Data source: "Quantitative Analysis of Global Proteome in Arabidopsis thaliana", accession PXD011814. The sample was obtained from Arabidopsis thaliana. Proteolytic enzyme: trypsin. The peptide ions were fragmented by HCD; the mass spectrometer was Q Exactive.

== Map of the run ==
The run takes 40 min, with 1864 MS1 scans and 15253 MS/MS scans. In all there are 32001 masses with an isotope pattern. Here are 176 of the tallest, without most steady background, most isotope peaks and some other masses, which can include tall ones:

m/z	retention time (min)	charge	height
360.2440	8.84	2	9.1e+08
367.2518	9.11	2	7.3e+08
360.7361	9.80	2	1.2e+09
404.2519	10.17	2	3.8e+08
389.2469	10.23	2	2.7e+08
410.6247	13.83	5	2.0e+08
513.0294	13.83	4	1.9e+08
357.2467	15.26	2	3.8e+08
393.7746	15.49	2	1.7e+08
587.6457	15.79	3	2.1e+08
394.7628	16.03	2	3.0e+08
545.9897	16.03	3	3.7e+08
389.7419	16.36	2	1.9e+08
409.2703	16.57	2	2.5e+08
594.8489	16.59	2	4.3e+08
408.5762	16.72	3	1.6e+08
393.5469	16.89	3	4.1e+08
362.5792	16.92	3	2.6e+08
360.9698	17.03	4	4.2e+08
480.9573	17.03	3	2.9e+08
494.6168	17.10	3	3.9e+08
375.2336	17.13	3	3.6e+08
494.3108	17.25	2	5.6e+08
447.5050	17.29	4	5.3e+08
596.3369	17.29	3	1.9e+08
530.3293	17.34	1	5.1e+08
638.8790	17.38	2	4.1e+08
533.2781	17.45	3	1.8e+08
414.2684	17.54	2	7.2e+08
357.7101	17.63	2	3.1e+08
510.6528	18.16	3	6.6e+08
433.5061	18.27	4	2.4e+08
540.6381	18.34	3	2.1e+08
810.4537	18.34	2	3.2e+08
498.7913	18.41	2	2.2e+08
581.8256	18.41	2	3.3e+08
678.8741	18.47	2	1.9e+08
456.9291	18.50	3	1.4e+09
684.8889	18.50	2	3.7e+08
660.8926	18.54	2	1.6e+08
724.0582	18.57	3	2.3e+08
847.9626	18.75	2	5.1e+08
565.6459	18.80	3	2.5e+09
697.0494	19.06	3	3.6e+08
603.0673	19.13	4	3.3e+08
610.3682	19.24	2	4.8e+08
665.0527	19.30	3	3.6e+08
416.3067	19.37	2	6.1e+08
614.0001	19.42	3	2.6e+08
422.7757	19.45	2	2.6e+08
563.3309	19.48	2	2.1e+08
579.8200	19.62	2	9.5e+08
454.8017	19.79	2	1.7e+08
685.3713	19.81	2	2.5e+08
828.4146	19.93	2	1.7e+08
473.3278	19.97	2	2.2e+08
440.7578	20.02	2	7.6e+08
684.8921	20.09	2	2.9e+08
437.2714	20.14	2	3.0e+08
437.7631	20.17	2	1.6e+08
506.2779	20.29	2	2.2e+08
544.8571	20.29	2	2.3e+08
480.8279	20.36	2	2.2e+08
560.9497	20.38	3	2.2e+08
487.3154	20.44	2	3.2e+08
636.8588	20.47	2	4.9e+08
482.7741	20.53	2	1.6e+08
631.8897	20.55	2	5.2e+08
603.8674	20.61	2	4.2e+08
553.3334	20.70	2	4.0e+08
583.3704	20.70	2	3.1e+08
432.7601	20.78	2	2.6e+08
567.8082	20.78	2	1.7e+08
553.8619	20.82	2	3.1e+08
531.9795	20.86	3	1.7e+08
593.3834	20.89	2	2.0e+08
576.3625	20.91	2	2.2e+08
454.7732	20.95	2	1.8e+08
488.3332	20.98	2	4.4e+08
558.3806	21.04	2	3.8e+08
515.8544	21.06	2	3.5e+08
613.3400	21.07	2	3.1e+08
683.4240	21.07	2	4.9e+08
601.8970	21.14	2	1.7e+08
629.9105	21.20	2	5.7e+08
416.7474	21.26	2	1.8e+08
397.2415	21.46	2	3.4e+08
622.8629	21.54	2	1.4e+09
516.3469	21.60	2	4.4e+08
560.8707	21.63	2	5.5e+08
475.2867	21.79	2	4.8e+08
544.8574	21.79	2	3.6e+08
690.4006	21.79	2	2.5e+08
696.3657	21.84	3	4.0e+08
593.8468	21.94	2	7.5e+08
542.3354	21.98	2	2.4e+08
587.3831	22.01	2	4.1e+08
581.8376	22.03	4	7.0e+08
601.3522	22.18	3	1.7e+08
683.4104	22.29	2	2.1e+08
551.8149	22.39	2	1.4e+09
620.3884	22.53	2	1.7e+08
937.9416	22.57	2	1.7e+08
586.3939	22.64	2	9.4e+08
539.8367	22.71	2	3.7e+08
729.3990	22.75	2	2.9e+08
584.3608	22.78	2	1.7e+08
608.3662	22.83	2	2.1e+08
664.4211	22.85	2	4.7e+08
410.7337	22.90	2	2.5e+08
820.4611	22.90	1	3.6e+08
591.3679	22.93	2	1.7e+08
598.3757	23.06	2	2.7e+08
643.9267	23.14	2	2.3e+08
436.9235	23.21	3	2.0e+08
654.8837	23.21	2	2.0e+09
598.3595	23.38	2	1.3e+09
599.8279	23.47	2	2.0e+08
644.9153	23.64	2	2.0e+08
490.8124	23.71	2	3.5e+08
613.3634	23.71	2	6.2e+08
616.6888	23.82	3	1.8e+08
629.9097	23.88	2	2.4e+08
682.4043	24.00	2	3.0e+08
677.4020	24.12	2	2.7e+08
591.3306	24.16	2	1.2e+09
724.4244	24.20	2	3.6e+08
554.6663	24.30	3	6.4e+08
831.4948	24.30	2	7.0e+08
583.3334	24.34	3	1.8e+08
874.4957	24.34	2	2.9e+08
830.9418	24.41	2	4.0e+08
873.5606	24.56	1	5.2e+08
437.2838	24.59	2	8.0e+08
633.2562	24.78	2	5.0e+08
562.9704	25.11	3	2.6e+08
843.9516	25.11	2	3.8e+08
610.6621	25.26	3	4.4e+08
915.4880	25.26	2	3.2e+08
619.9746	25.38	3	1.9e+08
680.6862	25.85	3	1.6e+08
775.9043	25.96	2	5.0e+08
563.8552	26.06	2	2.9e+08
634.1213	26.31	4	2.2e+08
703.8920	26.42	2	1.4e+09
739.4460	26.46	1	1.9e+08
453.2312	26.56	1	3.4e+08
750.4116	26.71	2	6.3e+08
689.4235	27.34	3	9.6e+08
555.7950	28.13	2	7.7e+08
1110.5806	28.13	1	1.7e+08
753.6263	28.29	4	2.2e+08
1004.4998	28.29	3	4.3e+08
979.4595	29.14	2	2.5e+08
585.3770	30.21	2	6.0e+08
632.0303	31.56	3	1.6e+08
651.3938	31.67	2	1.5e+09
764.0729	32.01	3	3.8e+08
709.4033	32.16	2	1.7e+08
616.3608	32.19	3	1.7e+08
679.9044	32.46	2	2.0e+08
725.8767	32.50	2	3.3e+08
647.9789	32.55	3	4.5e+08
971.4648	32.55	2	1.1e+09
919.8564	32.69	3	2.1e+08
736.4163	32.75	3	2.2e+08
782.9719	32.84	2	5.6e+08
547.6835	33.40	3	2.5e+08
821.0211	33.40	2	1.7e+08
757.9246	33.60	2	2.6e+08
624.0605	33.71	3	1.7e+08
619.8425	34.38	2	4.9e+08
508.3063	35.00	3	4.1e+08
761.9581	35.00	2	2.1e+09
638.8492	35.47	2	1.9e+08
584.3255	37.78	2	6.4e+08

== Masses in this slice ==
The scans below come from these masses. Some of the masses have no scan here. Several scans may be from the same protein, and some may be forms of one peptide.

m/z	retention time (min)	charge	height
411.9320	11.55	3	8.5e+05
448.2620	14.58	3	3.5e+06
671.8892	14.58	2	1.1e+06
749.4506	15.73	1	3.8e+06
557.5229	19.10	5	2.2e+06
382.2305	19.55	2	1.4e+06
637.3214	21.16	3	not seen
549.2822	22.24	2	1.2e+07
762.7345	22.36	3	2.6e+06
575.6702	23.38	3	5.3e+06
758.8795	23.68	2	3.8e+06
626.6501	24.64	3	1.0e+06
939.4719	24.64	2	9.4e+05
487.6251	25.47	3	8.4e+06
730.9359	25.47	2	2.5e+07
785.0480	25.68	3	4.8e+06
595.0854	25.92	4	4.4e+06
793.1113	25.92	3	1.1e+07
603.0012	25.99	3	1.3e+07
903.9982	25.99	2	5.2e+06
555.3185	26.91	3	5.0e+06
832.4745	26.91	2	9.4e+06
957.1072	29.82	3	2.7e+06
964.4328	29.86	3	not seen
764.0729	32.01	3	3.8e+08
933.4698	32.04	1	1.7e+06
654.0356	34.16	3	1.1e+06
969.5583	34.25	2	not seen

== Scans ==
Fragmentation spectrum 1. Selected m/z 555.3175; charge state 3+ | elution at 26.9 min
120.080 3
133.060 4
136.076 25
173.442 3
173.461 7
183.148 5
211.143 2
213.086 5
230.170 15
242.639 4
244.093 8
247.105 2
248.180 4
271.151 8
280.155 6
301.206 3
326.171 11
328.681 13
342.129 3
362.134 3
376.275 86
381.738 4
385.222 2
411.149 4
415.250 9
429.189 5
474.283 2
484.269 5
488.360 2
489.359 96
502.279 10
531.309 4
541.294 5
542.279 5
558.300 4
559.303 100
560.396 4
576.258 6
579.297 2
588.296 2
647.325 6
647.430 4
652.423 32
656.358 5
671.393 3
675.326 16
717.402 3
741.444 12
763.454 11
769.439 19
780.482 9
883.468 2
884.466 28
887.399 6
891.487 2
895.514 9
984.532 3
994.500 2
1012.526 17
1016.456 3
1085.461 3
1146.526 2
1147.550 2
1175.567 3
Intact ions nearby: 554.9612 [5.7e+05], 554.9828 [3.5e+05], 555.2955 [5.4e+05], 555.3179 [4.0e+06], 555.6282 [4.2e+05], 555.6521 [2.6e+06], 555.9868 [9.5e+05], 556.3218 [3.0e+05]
Peptide: (+229.16)-ANSGPLDQYLK(+229.16), 0.99
Source protein: Bifunctional aspartokinase/homoserine dehydrogenase 1, chloroplastic (AKHSDH1, Q9SA18) (or a close relative)
Marked peaks: 136.076 [Y immonium], 183.148 [internal-PL-CO], 211.143 [internal-PL], 230.170 [cleaved tag], 244.093 [internal-DQ], 301.206 [b1], 326.171 [internal-PLD], 376.275 [y1], 415.250 [b2], 474.283 [a3], 484.269 [b3-H2O], 489.359 [y2], 502.279 [b3], 531.309 [a4], 541.294 [b4-H2O], 542.279 [b4-NH3], 559.303 [b4], 652.423 [y3], 656.358 [b5], 741.444 [a6], 763.454 [y4-NH3], 769.439 [b6], 780.482 [y4], 884.466 [b7], 895.514 [y5], 984.532 [a8], 1012.526 [b8]

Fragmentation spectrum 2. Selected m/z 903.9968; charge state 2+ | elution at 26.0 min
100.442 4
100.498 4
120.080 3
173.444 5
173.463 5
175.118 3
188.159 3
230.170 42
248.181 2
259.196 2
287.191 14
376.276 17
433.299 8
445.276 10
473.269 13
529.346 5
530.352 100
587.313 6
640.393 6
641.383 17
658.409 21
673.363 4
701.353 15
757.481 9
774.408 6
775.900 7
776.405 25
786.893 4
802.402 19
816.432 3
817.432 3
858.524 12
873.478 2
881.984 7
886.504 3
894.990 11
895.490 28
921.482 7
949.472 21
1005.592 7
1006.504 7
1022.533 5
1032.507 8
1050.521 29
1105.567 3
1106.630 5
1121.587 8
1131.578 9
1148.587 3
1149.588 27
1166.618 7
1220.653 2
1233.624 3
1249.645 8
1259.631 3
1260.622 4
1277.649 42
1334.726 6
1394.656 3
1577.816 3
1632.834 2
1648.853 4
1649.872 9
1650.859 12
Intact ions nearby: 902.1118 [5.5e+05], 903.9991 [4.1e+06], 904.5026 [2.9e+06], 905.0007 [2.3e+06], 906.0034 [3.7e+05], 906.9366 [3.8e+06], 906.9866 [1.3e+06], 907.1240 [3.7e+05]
Peptide: (+229.16)-GWGGNTFTVQPGK(+229.16), 0.99
Source protein: At4g22010 (SKS4, O65449)
Marked peaks: 120.080 [F immonium], 230.170 [cleaved tag], 259.196 [a1], 287.191 [b1], 376.276 [y1], 433.299 [y2], 445.276 [a2], 473.269 [b2], 530.352 [y3], 587.313 [b4], 640.393 [y4-H2O], 641.383 [y4-NH3], 658.409 [y4], 673.363 [a5], 701.353 [b5], 757.481 [y5], 774.408 [a6], 802.402 [b6], 858.524 [y6], 894.990 [prec-H2O 2+], 895.490 [prec-NH3 2+], 921.482 [a7], 949.472 [b7], 1005.592 [y7], 1032.507 [b8-H2O], 1050.521 [b8], 1106.630 [y8], 1121.587 [a9], 1131.578 [b9-H2O], 1149.588 [b9], 1249.645 [a10], 1259.631 [b10-H2O], 1260.622 [b10-NH3], 1277.649 [b10], 1334.726 [y11]

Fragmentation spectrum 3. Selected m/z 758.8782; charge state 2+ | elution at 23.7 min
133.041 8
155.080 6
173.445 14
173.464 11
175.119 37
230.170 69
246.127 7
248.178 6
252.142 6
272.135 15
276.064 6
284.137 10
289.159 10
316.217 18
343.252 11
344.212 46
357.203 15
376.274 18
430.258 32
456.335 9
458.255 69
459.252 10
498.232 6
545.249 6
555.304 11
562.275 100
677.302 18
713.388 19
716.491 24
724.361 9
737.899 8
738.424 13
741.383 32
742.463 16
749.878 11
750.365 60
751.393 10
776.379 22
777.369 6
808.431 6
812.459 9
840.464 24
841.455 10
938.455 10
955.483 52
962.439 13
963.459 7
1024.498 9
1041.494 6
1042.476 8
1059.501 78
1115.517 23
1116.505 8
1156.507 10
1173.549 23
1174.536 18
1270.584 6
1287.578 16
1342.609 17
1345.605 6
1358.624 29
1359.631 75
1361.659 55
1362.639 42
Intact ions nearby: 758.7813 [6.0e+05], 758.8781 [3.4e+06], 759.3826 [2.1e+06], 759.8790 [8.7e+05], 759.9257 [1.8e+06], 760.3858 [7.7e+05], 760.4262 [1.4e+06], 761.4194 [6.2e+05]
Peptide: (+229.16)-NNPWVDC(+57.02)INR, 0.99
Source protein: 3-ketoacyl-CoA synthase 10 (FDH, Q570B4)
Marked peaks: 133.041 [C(cam) immonium], 175.119 [y1], 230.170 [cleaved tag], 272.135 [y2-NH3], 276.064 [internal-DC(+57.02)], 284.137 [internal-PW], 289.159 [y2], 316.217 [a1], 344.212 [b1], 430.258 [a2], 458.255 [b2], 498.232 [internal-PWVD], 545.249 [y4-NH3], 555.304 [b3], 562.275 [y4], 677.302 [y5], 713.388 [a4], 724.361 [b4-NH3], 741.383 [b4], 749.878 [prec-H2O 2+], 750.365 [prec-NH3 2+], 776.379 [y6], 812.459 [a5], 840.464 [b5], 938.455 [b6-NH3], 955.483 [b6], 962.439 [y7], 1041.494 [y8-H2O], 1042.476 [y8-NH3], 1059.501 [y8], 1115.517 [b7], 1156.507 [y9-NH3], 1173.549 [y9]

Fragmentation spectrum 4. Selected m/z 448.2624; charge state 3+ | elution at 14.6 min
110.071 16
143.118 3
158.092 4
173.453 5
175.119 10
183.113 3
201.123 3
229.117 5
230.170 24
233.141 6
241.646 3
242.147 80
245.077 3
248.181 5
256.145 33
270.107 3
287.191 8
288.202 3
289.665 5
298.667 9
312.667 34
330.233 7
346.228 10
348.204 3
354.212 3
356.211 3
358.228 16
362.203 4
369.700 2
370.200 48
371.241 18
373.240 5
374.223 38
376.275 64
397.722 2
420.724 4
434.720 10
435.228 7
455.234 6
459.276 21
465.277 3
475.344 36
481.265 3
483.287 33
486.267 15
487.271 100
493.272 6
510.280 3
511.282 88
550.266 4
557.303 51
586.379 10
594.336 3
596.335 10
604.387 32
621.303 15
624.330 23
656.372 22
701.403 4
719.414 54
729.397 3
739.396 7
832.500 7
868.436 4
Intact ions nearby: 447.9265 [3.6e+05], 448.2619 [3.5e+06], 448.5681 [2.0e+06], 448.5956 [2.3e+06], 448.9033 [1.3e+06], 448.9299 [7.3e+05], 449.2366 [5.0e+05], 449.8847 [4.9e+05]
Peptide: (+229.16)-GSHLDEVK(+229.16), 0.99
Source protein: Phenylalanine ammonia-lyase 1 (PAL1, P35510) (or a close relative)
Marked peaks: 110.071 [H immonium], 201.123 [internal-LD-CO], 229.117 [internal-LD], 230.170 [cleaved tag], 245.077 [internal-DE], 256.145 [b3 2+], 287.191 [b1], 346.228 [a2], 356.211 [b2-H2O], 370.200 [b5 2+], 374.223 [b2], 376.275 [y1], 434.720 [b6 2+], 475.344 [y2], 483.287 [a3], 493.272 [b3-H2O], 511.282 [b3], 586.379 [y3-H2O], 604.387 [y3], 701.403 [y4-H2O], 719.414 [y4], 739.396 [b5], 832.500 [y5], 868.436 [b6]

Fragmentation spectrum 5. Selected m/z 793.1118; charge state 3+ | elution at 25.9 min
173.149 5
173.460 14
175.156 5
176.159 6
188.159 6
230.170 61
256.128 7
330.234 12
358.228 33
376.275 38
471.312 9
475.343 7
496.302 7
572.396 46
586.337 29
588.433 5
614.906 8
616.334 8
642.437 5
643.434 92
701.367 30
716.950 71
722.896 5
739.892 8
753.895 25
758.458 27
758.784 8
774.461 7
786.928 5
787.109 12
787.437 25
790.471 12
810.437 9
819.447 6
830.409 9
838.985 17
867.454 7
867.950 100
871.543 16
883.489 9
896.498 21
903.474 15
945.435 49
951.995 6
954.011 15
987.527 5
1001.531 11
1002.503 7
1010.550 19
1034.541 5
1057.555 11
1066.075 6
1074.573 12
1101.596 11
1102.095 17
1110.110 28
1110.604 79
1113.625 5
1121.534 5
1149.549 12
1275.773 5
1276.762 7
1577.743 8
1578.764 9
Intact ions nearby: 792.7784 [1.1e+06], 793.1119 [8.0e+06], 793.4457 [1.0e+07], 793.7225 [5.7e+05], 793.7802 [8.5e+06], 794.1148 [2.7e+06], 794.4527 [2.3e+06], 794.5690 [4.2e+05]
Peptide: (+229.16)-QIDDEDGFK(+229.16)LDAPVK(+229.16), 0.99
Source protein: Bifunctional aspartokinase/homoserine dehydrogenase 1, chloroplastic (AKHSDH1, Q9SA18)
Marked peaks: 230.170 [cleaved tag], 330.234 [a1], 358.228 [b1], 376.275 [y1], 471.312 [b2], 475.343 [y2], 572.396 [y3], 586.337 [b3], 614.906 [y7 2+], 643.434 [y4], 701.367 [b4], 716.950 [y9 2+], 753.895 [b9 2+], 758.458 [y5], 774.461 [y10 2+], 787.109 [prec-H2O 3+], 787.437 [prec-NH3 3+], 810.437 [b10 2+], 830.409 [b5], 838.985 [y11 2+], 867.950 [b11 2+], 871.543 [y6], 896.498 [y12 2+], 903.474 [b12 2+], 945.435 [b6], 951.995 [b13 2+], 954.011 [y13 2+], 1001.531 [b14 2+], 1010.550 [y14 2+]

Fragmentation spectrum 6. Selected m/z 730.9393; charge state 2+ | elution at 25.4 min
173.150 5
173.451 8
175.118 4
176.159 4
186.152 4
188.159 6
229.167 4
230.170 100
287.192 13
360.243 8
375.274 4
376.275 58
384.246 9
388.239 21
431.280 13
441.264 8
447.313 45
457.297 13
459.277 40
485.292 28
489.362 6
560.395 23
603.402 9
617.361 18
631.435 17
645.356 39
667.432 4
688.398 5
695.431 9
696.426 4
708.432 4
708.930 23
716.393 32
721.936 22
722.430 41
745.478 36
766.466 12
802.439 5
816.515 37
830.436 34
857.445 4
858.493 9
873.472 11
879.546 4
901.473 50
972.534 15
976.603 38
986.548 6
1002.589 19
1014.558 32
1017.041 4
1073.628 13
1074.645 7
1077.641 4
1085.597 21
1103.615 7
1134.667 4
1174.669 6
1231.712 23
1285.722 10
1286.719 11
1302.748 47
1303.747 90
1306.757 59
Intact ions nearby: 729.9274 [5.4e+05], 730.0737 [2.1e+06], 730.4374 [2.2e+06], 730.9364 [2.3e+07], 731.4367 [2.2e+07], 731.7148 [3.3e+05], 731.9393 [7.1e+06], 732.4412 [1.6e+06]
Peptide: (+229.16)-GTAWANAIAK(+229.16), 0.90
Source protein: hypothetical protein (AXX17_At1g17890, A0A178W6J0)
Marked peaks: 230.170 [cleaved tag], 287.192 [b1], 360.243 [a2], 376.275 [y1], 388.239 [b2], 431.280 [a3], 441.264 [b3-H2O], 447.313 [y2], 459.277 [b3], 560.395 [y3], 617.361 [a4], 631.435 [y4], 645.356 [b4], 688.398 [a5], 716.393 [b5], 721.936 [prec-H2O 2+], 745.478 [y5], 802.439 [a6], 816.515 [y6], 830.436 [b6], 873.472 [a7], 901.473 [b7], 1002.589 [y7], 1014.558 [b8], 1073.628 [y8], 1085.597 [b9], 1174.669 [y9]

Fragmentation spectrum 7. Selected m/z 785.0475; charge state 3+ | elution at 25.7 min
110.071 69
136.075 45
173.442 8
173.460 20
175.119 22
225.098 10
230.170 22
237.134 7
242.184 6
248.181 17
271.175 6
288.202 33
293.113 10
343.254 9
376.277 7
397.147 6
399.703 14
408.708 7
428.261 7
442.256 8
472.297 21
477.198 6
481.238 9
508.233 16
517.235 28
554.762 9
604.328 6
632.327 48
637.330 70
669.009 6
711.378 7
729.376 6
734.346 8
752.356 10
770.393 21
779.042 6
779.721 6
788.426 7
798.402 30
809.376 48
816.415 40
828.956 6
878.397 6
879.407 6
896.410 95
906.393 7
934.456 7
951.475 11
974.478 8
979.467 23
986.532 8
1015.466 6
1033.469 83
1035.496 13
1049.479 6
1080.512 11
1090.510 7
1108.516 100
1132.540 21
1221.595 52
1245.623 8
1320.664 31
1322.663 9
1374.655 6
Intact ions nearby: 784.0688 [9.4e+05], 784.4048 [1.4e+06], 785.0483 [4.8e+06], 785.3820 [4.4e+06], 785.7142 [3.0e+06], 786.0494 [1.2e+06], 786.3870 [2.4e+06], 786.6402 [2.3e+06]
Peptide: (+229.16)-IEC(+57.02)PSYELVHSGN(+0.98)GYEIR, 0.99
Source protein: hypothetical protein (AXX17_At1g17890, A0A178W6J0)
Marked peaks: 110.071 [H immonium], 136.075 [Y immonium], 175.119 [y1], 225.098 [internal-HS], 230.170 [cleaved tag], 237.134 [internal-VH], 271.175 [y2-NH3], 288.202 [y2], 293.113 [internal-YE], 343.254 [b1], 397.147 [internal-HSGN(+0.98)], 472.297 [b2], 477.198 [internal-PSYE], 508.233 [y9-H2O 2+], 517.235 [y9 2+], 604.328 [a3], 632.327 [b3], 637.330 [y5], 711.378 [b4-H2O], 729.376 [b4], 734.346 [y6-H2O], 752.356 [y6], 779.042 [prec-H2O 3+], 798.402 [b5-H2O], 809.376 [y7], 816.415 [b5], 878.397 [y8-H2O], 879.407 [y8-H2O isotope], 896.410 [y8], 951.475 [a6], 979.467 [b6], 1015.466 [y9-H2O], 1033.469 [y9], 1090.510 [b7-H2O], 1108.516 [b7], 1132.540 [y10], 1221.595 [b8], 1245.623 [y11], 1320.664 [b9], 1374.655 [y12]

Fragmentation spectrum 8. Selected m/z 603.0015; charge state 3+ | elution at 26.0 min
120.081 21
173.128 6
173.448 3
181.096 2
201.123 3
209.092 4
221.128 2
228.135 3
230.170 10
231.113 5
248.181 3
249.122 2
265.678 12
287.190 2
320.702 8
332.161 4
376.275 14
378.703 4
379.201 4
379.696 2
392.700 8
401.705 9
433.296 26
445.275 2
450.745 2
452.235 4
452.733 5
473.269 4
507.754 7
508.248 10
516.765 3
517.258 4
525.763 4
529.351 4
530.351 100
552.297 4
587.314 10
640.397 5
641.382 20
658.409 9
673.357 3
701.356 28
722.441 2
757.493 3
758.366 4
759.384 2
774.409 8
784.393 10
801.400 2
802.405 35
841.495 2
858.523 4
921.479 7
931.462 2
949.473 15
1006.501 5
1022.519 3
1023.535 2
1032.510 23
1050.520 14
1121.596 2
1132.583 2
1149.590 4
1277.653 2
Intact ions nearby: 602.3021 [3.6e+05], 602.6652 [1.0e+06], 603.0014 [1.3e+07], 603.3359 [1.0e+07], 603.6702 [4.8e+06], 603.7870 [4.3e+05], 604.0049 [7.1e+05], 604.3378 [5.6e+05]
The same neutral mass as scan 2, at another charge and at about the same time. The peaks in common include scan 2's b8, b9, b10, y1, y2, y3, y4 and y6.
Peptide: (+229.16)-GWGGNTFTVQPGK(+229.16), 0.99
Source protein: At4g22010 (SKS4, O65449)
Marked peaks: 120.081 [F immonium], 173.128 [internal-TV-CO], 201.123 [internal-TV], 221.128 [internal-TF-CO], 228.135 [internal-VQ], 230.170 [cleaved tag], 231.113 [internal-TF-H2O], 249.122 [internal-TF], 265.678 [y3 2+], 287.190 [b1], 376.275 [y1], 433.296 [y2], 445.275 [a2], 473.269 [b2], 530.351 [y3], 587.314 [b4], 640.397 [y4-H2O], 641.382 [y4-NH3], 658.409 [y4], 673.357 [a5], 701.356 [b5], 774.409 [a6], 784.393 [b6-H2O], 802.405 [b6], 841.495 [y6-NH3], 858.523 [y6], 921.479 [a7], 931.462 [b7-H2O], 949.473 [b7], 1022.519 [a8], 1032.510 [b8-H2O], 1050.520 [b8], 1121.596 [a9], 1149.590 [b9], 1277.653 [b10]

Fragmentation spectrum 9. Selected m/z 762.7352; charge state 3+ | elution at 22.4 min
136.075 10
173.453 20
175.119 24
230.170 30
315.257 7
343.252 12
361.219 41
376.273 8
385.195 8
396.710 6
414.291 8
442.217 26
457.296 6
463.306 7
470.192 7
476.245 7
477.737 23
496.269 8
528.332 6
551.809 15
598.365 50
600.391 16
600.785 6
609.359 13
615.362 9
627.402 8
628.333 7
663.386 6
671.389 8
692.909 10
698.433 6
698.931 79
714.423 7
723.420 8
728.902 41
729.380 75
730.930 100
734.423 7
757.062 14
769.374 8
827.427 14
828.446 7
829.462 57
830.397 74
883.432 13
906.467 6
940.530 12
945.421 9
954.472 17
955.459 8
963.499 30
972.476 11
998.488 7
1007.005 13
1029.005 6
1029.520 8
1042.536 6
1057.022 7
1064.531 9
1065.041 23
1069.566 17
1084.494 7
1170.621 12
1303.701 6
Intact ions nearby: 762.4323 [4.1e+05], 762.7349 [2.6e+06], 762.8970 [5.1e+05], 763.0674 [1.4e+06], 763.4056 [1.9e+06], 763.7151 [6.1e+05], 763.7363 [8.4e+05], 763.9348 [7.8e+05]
Peptide: (+229.16)-LANSVDVGSLRDPQEDSVR, 0.99
Source protein: Cytochrome b-c1 complex subunit Rieske-1, mitochondrial (UCR1-1, Q94JS0) (or a close relative)
Marked peaks: 175.119 [y1], 230.170 [cleaved tag], 315.257 [a1], 343.252 [b1], 361.219 [y3], 414.291 [b2], 476.245 [y4], 528.332 [b3], 615.362 [b4], 671.389 [b11 2+], 714.423 [b5], 728.902 [b12 2+], 729.380 [y13 2+], 757.062 [prec-NH3 3+], 829.462 [b6], 830.397 [y7], 945.421 [y8], 954.472 [b16-H2O 2+], 963.499 [b16 2+], 972.476 [y18 2+], 998.488 [b17-NH3 2+], 1007.005 [b17 2+], 1084.494 [y9-NH3]

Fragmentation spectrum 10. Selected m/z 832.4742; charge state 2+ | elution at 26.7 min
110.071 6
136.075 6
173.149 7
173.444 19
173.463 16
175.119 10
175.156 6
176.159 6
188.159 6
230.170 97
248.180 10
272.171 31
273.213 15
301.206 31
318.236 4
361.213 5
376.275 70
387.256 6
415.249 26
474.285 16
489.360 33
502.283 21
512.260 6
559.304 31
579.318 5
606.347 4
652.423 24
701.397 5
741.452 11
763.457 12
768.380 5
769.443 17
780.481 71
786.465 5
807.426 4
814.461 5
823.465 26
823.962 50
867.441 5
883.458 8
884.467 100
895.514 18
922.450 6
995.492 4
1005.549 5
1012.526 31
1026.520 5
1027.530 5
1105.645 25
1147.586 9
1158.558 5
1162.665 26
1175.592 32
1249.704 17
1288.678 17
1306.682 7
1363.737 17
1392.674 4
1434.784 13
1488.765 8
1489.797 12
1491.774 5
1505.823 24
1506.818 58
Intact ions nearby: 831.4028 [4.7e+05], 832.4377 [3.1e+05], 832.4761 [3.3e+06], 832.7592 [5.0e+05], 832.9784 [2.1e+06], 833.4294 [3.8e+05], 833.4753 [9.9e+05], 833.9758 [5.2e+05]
The same neutral mass as scan 1, in a different charge state and at about the same time. Shared peaks include that scan's b6, b7, b8, y1, y2, y3, y4 and y5.
Peptide: (+229.16)-ANSGPLDQYLK(+229.16), 0.99
Source protein: Bifunctional aspartokinase/homoserine dehydrogenase 1, chloroplastic (AKHSDH1, Q9SA18) (or a close relative)
Marked peaks: 136.075 [Y immonium], 230.170 [cleaved tag], 273.213 [a1], 301.206 [b1], 376.275 [y1], 387.256 [a2], 415.249 [b2], 474.285 [a3], 489.360 [y2], 502.283 [b3], 559.304 [b4], 652.423 [y3], 763.457 [y4-NH3], 769.443 [b6], 780.481 [y4], 823.465 [prec-H2O 2+], 823.962 [prec-NH3 2+], 867.441 [b7-NH3], 884.467 [b7], 895.514 [y5], 995.492 [b8-NH3], 1012.526 [b8], 1105.645 [y7], 1158.558 [b9-NH3], 1162.665 [y8], 1175.592 [b9], 1249.704 [y9], 1288.678 [b10], 1363.737 [y10]

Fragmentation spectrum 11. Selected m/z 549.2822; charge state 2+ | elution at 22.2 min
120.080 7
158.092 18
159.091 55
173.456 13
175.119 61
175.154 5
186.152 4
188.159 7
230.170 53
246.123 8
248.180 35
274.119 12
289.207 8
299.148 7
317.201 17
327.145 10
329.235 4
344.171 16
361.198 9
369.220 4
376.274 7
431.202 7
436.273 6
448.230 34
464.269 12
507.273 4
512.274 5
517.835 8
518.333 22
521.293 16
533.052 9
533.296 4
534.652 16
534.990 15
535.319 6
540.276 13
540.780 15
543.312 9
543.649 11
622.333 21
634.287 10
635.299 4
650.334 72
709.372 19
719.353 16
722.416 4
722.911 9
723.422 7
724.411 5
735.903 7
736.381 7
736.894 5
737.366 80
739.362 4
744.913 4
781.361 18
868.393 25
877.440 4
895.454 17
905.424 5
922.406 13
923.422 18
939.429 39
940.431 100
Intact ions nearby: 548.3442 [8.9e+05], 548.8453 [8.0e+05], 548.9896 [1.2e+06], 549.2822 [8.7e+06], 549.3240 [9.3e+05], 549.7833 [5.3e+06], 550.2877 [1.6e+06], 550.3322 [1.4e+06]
Peptide: (+229.16)-SFGESWR, 0.99
Source protein: VAMP-like protein YKT61 (YKT61, Q9ZRD6)
Marked peaks: 120.080 [F immonium], 158.092 [y1-NH3], 159.091 [W immonium], 175.119 [y1], 230.170 [cleaved tag], 246.123 [internal-SW-CO], 274.119 [internal-SW], 289.207 [a1], 317.201 [b1], 344.171 [y2-NH3], 361.198 [y2], 431.202 [y3-NH3], 436.273 [a2], 448.230 [y3], 464.269 [b2], 521.293 [b3], 540.276 [prec-H2O 2+], 540.780 [prec-H2O 2+ isotope], 650.334 [b4], 709.372 [a5], 719.353 [b5-H2O], 737.366 [b5], 781.361 [y6]

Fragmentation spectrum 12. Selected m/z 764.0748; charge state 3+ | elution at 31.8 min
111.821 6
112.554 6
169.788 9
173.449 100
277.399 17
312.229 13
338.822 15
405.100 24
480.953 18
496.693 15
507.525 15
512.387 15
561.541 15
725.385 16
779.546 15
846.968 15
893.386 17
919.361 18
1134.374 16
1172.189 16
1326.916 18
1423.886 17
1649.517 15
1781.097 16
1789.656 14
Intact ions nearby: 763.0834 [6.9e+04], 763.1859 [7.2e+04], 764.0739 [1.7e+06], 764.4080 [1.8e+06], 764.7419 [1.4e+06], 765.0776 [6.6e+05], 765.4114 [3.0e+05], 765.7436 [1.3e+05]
Peptide: none found

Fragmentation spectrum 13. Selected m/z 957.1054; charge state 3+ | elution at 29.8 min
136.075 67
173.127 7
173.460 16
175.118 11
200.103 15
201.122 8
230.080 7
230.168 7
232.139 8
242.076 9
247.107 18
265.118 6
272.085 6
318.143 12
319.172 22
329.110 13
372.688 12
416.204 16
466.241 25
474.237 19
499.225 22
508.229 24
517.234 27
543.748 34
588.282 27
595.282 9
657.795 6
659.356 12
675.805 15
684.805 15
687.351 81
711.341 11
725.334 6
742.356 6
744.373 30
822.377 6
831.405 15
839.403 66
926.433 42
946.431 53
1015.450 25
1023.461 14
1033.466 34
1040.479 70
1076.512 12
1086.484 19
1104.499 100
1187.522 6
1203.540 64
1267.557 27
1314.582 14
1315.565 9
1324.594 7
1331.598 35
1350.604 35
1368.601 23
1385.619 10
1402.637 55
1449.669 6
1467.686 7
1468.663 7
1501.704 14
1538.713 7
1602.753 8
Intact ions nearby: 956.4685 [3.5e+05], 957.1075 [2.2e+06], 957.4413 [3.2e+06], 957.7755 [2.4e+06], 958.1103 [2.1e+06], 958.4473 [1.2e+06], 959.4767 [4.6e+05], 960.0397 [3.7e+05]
Peptide: (+229.16)-EDGGVGSDSAYTVAQYNSPFEFSGR, 0.99
Source protein: hypothetical protein (AXX17_At1g17890, A0A178W6J0)
Marked peaks: 136.075 [Y immonium], 173.127 [internal-TV-CO], 175.118 [y1], 200.103 [internal-AQ], 201.122 [internal-TV], 230.168 [cleaved tag], 232.139 [y2], 247.107 [internal-YT-H2O], 265.118 [internal-YT], 319.172 [y3], 466.241 [y4], 474.237 [b2], 588.282 [b4], 595.282 [y5], 657.795 [y11-NH3 2+], 659.356 [a5], 687.351 [b5], 742.356 [y6], 744.373 [b6], 822.377 [y7-NH3], 831.405 [b7], 839.403 [y7], 926.433 [y8], 946.431 [b8], 1015.450 [b9-H2O], 1023.461 [y9-NH3], 1033.466 [b9], 1040.479 [y9], 1076.512 [a10], 1086.484 [b10-H2O], 1104.499 [b10], 1203.540 [y10], 1267.557 [b11], 1314.582 [y11-NH3], 1331.598 [y11], 1350.604 [b12-H2O], 1368.601 [b12], 1385.619 [y12-NH3], 1402.637 [y12], 1449.669 [b13-H2O], 1467.686 [b13], 1501.704 [y13], 1538.713 [b14], 1602.753 [y14]

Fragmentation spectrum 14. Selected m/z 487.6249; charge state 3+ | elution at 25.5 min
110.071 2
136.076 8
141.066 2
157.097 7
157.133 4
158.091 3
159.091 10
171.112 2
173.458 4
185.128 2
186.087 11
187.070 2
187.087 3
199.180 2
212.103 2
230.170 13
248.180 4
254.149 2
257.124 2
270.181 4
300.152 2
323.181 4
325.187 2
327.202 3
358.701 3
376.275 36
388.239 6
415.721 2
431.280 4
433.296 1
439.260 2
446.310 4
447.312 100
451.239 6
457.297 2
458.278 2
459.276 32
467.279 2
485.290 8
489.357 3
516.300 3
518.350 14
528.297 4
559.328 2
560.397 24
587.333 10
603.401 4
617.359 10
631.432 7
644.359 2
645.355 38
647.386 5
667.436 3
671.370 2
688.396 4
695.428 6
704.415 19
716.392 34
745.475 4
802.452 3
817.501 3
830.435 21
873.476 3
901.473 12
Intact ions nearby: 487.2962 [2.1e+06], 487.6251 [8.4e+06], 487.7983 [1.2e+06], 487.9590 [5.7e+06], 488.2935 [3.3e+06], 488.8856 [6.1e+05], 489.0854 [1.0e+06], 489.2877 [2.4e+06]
Same neutral mass as scan 6, in a different charge state and at about the same time. Recurring here: scan 6's b5, b6, b7, y1, y2, y3, y4 and y5.
Peptide: (+229.16)-GTAWANAIAK(+229.16), 0.99
Source protein: hypothetical protein (AXX17_At1g17890, A0A178W6J0)
Marked peaks: 157.133 [internal-AI-CO], 158.091 [internal-AN-CO], 159.091 [W immonium], 185.128 [internal-AI], 186.087 [internal-AN], 230.170 [cleaved tag], 257.124 [internal-ANA], 376.275 [y1], 388.239 [b2], 431.280 [a3], 447.312 [y2], 459.276 [b3], 560.397 [y3], 617.359 [a4], 631.432 [y4], 645.355 [b4], 688.396 [a5], 716.392 [b5], 745.475 [y5], 830.435 [b6], 873.476 [a7], 901.473 [b7]

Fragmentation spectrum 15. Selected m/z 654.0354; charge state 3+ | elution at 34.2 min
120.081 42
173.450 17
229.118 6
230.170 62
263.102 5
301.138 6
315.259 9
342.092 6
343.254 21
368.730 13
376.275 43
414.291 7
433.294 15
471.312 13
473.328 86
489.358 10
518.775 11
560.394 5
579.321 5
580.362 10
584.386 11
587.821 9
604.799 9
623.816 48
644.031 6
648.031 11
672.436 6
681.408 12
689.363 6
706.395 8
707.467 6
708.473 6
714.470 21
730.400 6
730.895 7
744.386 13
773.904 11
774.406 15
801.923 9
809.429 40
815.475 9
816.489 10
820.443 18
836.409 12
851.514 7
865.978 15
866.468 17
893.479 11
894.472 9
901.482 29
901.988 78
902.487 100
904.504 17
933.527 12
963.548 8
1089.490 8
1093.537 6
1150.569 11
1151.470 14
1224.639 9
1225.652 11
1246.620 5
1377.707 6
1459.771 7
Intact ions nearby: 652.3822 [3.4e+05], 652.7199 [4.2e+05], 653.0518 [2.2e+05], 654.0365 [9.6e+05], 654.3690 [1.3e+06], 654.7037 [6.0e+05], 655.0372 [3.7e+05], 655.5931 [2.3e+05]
Peptide: (+229.16)-LAGISSGFFDLQPK(+229.16) with a sodium ion in place of a proton (+21.982 Da) (unlocalised), 0.90
Source protein: Phenylalanine ammonia-lyase 1 (PAL1, P35510)
Marked peaks: 120.081 [F immonium], 230.170 [cleaved tag], 315.259 [a1], 343.254 [b1], 376.275 [y1], 414.291 [b2], 471.312 [b3], 473.328 [y2], 648.031 [prec-H2O 3+], 714.470 [y4], 773.904 [y12 2+], 774.406 [y12 2+ isotope], 809.429 [y13 2+], 815.475 [b7], 1246.620 [b10]

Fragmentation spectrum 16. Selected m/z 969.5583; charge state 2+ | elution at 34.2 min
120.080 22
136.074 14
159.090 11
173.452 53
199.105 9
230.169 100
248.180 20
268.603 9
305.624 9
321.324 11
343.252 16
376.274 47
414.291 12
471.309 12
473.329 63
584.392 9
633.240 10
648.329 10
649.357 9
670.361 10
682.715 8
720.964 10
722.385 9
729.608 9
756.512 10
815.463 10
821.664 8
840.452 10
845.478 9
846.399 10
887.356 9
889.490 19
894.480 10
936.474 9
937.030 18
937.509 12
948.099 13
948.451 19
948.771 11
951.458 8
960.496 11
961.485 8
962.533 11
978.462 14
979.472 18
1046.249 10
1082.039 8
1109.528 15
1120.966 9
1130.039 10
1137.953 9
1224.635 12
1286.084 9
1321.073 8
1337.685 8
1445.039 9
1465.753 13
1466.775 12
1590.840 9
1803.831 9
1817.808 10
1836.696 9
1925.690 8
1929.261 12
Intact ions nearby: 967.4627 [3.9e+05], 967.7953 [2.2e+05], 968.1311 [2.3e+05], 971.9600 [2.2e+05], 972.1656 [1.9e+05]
Relative to scan 15, this peptide measures about 21.98 Da lighter. Recurring here: that scan's b1, b2, b3, b7, y1 and y2. Moved by the same mass: that scan's b10 to 1224.635.
Peptide: (+229.16)-LAGISSGFFDLQPK(+229.16), 0.99
Source protein: Phenylalanine ammonia-lyase 1 (PAL1, P35510)
Marked peaks: 120.080 [F immonium], 230.169 [cleaved tag], 343.252 [b1], 376.274 [y1], 414.291 [b2], 471.309 [b3], 473.329 [y2], 584.392 [b4], 815.463 [b7], 962.533 [b8], 1224.635 [b10], 1337.685 [y10-NH3]

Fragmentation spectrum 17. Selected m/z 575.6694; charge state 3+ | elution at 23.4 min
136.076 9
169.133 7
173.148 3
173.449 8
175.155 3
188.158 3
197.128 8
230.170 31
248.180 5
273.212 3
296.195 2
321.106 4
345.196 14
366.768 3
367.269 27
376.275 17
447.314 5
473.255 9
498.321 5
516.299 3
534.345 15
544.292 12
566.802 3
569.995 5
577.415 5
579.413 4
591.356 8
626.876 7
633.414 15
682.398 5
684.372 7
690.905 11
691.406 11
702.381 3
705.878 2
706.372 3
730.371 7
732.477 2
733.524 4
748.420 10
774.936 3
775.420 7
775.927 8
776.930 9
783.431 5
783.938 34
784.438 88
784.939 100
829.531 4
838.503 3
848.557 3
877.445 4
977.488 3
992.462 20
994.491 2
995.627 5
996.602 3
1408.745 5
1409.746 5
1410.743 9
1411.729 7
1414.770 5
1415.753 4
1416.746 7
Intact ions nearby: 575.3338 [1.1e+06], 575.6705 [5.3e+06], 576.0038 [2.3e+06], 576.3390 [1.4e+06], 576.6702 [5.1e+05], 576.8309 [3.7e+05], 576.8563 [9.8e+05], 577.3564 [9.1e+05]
Peptide: (+229.16)-DQAWFDK(+229.16)K(+229.16), 0.99
Source protein: Thioredoxin superfamily protein (At5g14240, Q9LYA5)
Marked peaks: 230.170 [cleaved tag], 345.196 [b1], 367.269 [y2 2+], 376.275 [y1], 473.255 [b2], 498.321 [y4 2+], 516.299 [a3], 544.292 [b3], 569.995 [prec-NH3 3+], 591.356 [y5 2+], 626.876 [y6 2+], 682.398 [y7-NH3 2+], 690.905 [y7 2+], 691.406 [y7 2+ isotope], 702.381 [a4], 730.371 [b4], 848.557 [y3], 877.445 [b5], 992.462 [b6], 995.627 [y4]

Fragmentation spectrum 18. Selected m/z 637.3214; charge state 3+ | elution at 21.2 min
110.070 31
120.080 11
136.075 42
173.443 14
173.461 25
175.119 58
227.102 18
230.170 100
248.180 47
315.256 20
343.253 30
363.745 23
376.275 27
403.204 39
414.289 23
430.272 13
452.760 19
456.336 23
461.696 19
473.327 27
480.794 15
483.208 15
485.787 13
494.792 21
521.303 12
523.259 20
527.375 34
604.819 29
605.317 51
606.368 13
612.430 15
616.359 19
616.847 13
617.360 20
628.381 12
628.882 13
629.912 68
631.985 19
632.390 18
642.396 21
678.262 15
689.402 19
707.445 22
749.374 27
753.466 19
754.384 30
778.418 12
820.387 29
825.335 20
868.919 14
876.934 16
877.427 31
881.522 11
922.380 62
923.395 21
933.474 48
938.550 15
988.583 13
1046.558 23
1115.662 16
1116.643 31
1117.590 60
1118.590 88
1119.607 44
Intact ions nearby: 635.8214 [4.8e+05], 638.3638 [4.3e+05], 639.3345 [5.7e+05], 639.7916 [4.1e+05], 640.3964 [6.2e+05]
Peptide: (+229.16)-GRPLAYTPFC(+57.02)DNNR, 0.90
Source protein: UDP-glucose:glycoprotein glucosyltransferase (UGGT, Q0WL80)
Marked peaks: 120.080 [F immonium], 136.075 [Y immonium], 175.119 [y1], 230.170 [cleaved tag], 403.204 [y3], 461.696 [y7 2+], 485.787 [b7-H2O 2+], 494.792 [b7 2+], 616.847 [b9 2+], 678.262 [y5], 707.445 [b5-NH3], 754.384 [b11 2+], 825.335 [y6], 922.380 [y7], 988.583 [b7]

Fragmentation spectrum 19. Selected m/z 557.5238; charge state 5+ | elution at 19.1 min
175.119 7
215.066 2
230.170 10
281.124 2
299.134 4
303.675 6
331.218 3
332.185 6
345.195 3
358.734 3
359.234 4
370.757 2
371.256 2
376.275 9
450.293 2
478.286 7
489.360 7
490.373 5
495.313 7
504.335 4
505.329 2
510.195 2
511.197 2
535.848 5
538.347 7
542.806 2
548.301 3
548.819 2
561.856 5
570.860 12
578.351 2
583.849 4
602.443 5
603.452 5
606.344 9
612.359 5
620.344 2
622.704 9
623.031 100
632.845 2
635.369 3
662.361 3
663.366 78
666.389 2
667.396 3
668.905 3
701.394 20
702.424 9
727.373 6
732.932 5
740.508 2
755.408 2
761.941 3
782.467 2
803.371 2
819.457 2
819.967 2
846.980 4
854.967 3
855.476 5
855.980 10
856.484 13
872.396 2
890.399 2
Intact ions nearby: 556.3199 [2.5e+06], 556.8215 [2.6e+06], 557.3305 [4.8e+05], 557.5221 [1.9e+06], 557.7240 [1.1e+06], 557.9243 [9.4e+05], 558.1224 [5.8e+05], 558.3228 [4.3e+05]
Peptide: unknown

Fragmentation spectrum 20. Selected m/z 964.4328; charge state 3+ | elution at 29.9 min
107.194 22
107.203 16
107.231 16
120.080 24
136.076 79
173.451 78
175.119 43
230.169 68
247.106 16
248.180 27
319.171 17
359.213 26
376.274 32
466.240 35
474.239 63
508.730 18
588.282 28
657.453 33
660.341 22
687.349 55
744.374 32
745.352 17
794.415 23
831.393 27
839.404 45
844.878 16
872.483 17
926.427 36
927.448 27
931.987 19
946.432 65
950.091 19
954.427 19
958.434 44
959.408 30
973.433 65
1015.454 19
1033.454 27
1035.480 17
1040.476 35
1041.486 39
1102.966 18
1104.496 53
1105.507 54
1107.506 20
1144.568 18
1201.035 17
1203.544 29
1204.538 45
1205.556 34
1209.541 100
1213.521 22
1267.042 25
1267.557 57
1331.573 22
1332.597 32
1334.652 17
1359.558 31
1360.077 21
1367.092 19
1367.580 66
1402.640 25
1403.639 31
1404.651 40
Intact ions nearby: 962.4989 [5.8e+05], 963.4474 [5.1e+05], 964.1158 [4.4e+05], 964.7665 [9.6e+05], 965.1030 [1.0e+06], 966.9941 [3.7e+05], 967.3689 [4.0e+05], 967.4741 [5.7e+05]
Peptide: no confident match

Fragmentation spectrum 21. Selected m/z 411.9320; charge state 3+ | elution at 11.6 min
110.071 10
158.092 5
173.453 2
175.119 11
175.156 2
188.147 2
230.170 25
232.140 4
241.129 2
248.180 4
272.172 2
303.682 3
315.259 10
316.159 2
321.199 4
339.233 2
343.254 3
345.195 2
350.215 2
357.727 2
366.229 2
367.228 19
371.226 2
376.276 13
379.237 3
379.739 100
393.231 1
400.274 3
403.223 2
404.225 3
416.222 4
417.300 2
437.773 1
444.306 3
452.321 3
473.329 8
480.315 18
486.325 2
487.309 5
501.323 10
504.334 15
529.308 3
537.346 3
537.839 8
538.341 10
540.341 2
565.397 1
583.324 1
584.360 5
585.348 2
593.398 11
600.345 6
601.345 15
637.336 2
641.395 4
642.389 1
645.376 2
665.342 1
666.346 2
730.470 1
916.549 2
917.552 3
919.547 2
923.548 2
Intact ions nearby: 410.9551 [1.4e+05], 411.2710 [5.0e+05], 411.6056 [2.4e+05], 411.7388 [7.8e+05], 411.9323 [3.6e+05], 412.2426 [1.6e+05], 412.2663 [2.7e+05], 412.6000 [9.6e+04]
Peptide: not identified

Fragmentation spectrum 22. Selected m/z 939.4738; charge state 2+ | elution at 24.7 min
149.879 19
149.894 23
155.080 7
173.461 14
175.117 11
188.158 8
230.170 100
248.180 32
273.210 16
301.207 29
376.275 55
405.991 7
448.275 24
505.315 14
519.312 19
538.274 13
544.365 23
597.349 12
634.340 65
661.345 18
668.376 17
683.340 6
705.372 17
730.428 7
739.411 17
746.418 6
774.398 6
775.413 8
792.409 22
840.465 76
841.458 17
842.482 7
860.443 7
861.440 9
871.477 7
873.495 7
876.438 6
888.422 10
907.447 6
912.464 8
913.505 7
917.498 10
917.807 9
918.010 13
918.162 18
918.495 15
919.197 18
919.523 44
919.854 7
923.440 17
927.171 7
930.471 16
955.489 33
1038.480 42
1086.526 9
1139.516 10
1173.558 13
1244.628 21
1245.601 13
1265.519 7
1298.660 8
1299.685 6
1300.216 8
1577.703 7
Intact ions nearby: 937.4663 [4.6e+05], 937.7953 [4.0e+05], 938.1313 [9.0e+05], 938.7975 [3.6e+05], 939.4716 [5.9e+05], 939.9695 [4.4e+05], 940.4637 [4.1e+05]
Peptide: (+229.16)-AFADASMN(+0.98)TAYEK(+229.16), 0.99
Source protein: Cytosolic isocitrate dehydrogenase [NADP] (CICDH, Q9SRZ6)
Marked peaks: 230.170 [cleaved tag], 273.210 [a1], 301.207 [b1], 376.275 [y1], 448.275 [b2], 505.315 [y2], 519.312 [b3], 634.340 [b4], 668.376 [y3], 705.372 [b5], 739.411 [y4], 774.398 [b6-H2O], 792.409 [b6], 840.465 [y5], 923.440 [b7], 930.471 [prec-H2O 2+], 955.489 [y6], 1038.480 [b8], 1086.526 [y7], 1139.516 [b9], 1173.558 [y8]

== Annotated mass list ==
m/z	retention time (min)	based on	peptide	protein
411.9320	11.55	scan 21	no label	-
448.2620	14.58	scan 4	(+229.16)-GSHLDEVK(+229.16)	PAL1 (or a close relative)
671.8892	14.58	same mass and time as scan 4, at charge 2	(+229.16)-GSHLDEVK(+229.16)	PAL1 (or a close relative)
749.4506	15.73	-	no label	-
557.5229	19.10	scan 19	no label	-
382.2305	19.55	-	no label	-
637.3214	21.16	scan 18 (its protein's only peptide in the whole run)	(+229.16)-GRPLAYTPFC(+57.02)DNNR	UGGT (rests on one peptide)
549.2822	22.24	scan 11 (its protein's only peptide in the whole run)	(+229.16)-SFGESWR	YKT61 (rests on one peptide)
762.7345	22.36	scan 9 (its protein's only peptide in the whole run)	(+229.16)-LANSVDVGSLRDPQEDSVR	UCR1-1 (or a close relative) (rests on one peptide)
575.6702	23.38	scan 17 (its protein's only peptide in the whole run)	(+229.16)-DQAWFDK(+229.16)K(+229.16)	Thioredoxin superfamily protein (Q9LYA5) (rests on one peptide)
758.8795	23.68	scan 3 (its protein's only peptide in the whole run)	(+229.16)-NNPWVDC(+57.02)INR	FDH (rests on one peptide)
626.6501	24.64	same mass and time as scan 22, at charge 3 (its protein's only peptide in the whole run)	(+229.16)-AFADASMN(+0.98)TAYEK(+229.16)	CICDH (rests on one peptide)
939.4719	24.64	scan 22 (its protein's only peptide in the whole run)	(+229.16)-AFADASMN(+0.98)TAYEK(+229.16)	CICDH (rests on one peptide)
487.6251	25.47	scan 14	(+229.16)-GTAWANAIAK(+229.16)	hypothetical protein (A0A178W6J0)
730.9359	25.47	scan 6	(+229.16)-GTAWANAIAK(+229.16)	hypothetical protein (A0A178W6J0)
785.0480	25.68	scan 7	(+229.16)-IEC(+57.02)PSYELVHSGN(+0.98)GYEIR	hypothetical protein (A0A178W6J0)
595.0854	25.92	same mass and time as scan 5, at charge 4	(+229.16)-QIDDEDGFK(+229.16)LDAPVK(+229.16)	AKHSDH1
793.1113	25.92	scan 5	(+229.16)-QIDDEDGFK(+229.16)LDAPVK(+229.16)	AKHSDH1
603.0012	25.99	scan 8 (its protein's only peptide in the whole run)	(+229.16)-GWGGNTFTVQPGK(+229.16)	SKS4 (rests on one peptide)
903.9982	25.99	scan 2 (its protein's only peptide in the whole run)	(+229.16)-GWGGNTFTVQPGK(+229.16)	SKS4 (rests on one peptide)
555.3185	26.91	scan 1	(+229.16)-ANSGPLDQYLK(+229.16)	AKHSDH1 (or a close relative)
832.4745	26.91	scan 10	(+229.16)-ANSGPLDQYLK(+229.16)	AKHSDH1 (or a close relative)
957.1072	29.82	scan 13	(+229.16)-EDGGVGSDSAYTVAQYNSPFEFSGR	hypothetical protein (A0A178W6J0)
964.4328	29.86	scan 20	no label	-
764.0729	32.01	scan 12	no label	-
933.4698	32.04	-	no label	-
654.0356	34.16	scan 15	(+229.16)-LAGISSGFFDLQPK(+229.16) + a sodium ion in place of a proton (+21.982 Da) (site open)	PAL1
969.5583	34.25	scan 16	(+229.16)-LAGISSGFFDLQPK(+229.16)	PAL1

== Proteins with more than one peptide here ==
- Scans 1, 5 and 10: 2 peptides of Bifunctional aspartokinase/homoserine dehydrogenase 1, chloroplastic (AKHSDH1, Q9SA18). These scans cover residues 380-394 and 670-680 of its 911 residues. 1 of the peptides could also come from a close relative.
- Scans 4, 15 and 16: 2 peptides of Phenylalanine ammonia-lyase 1 (PAL1, P35510). These scans cover residues 47-54 and 249-262 of its 725 residues. 1 of the peptides could also come from a close relative.
- Scans 6, 7, 13 and 14: 3 peptides of hypothetical protein (AXX17_At1g17890, A0A178W6J0). These scans cover residues 45-62, 184-193 and 196-220 of its 232 residues.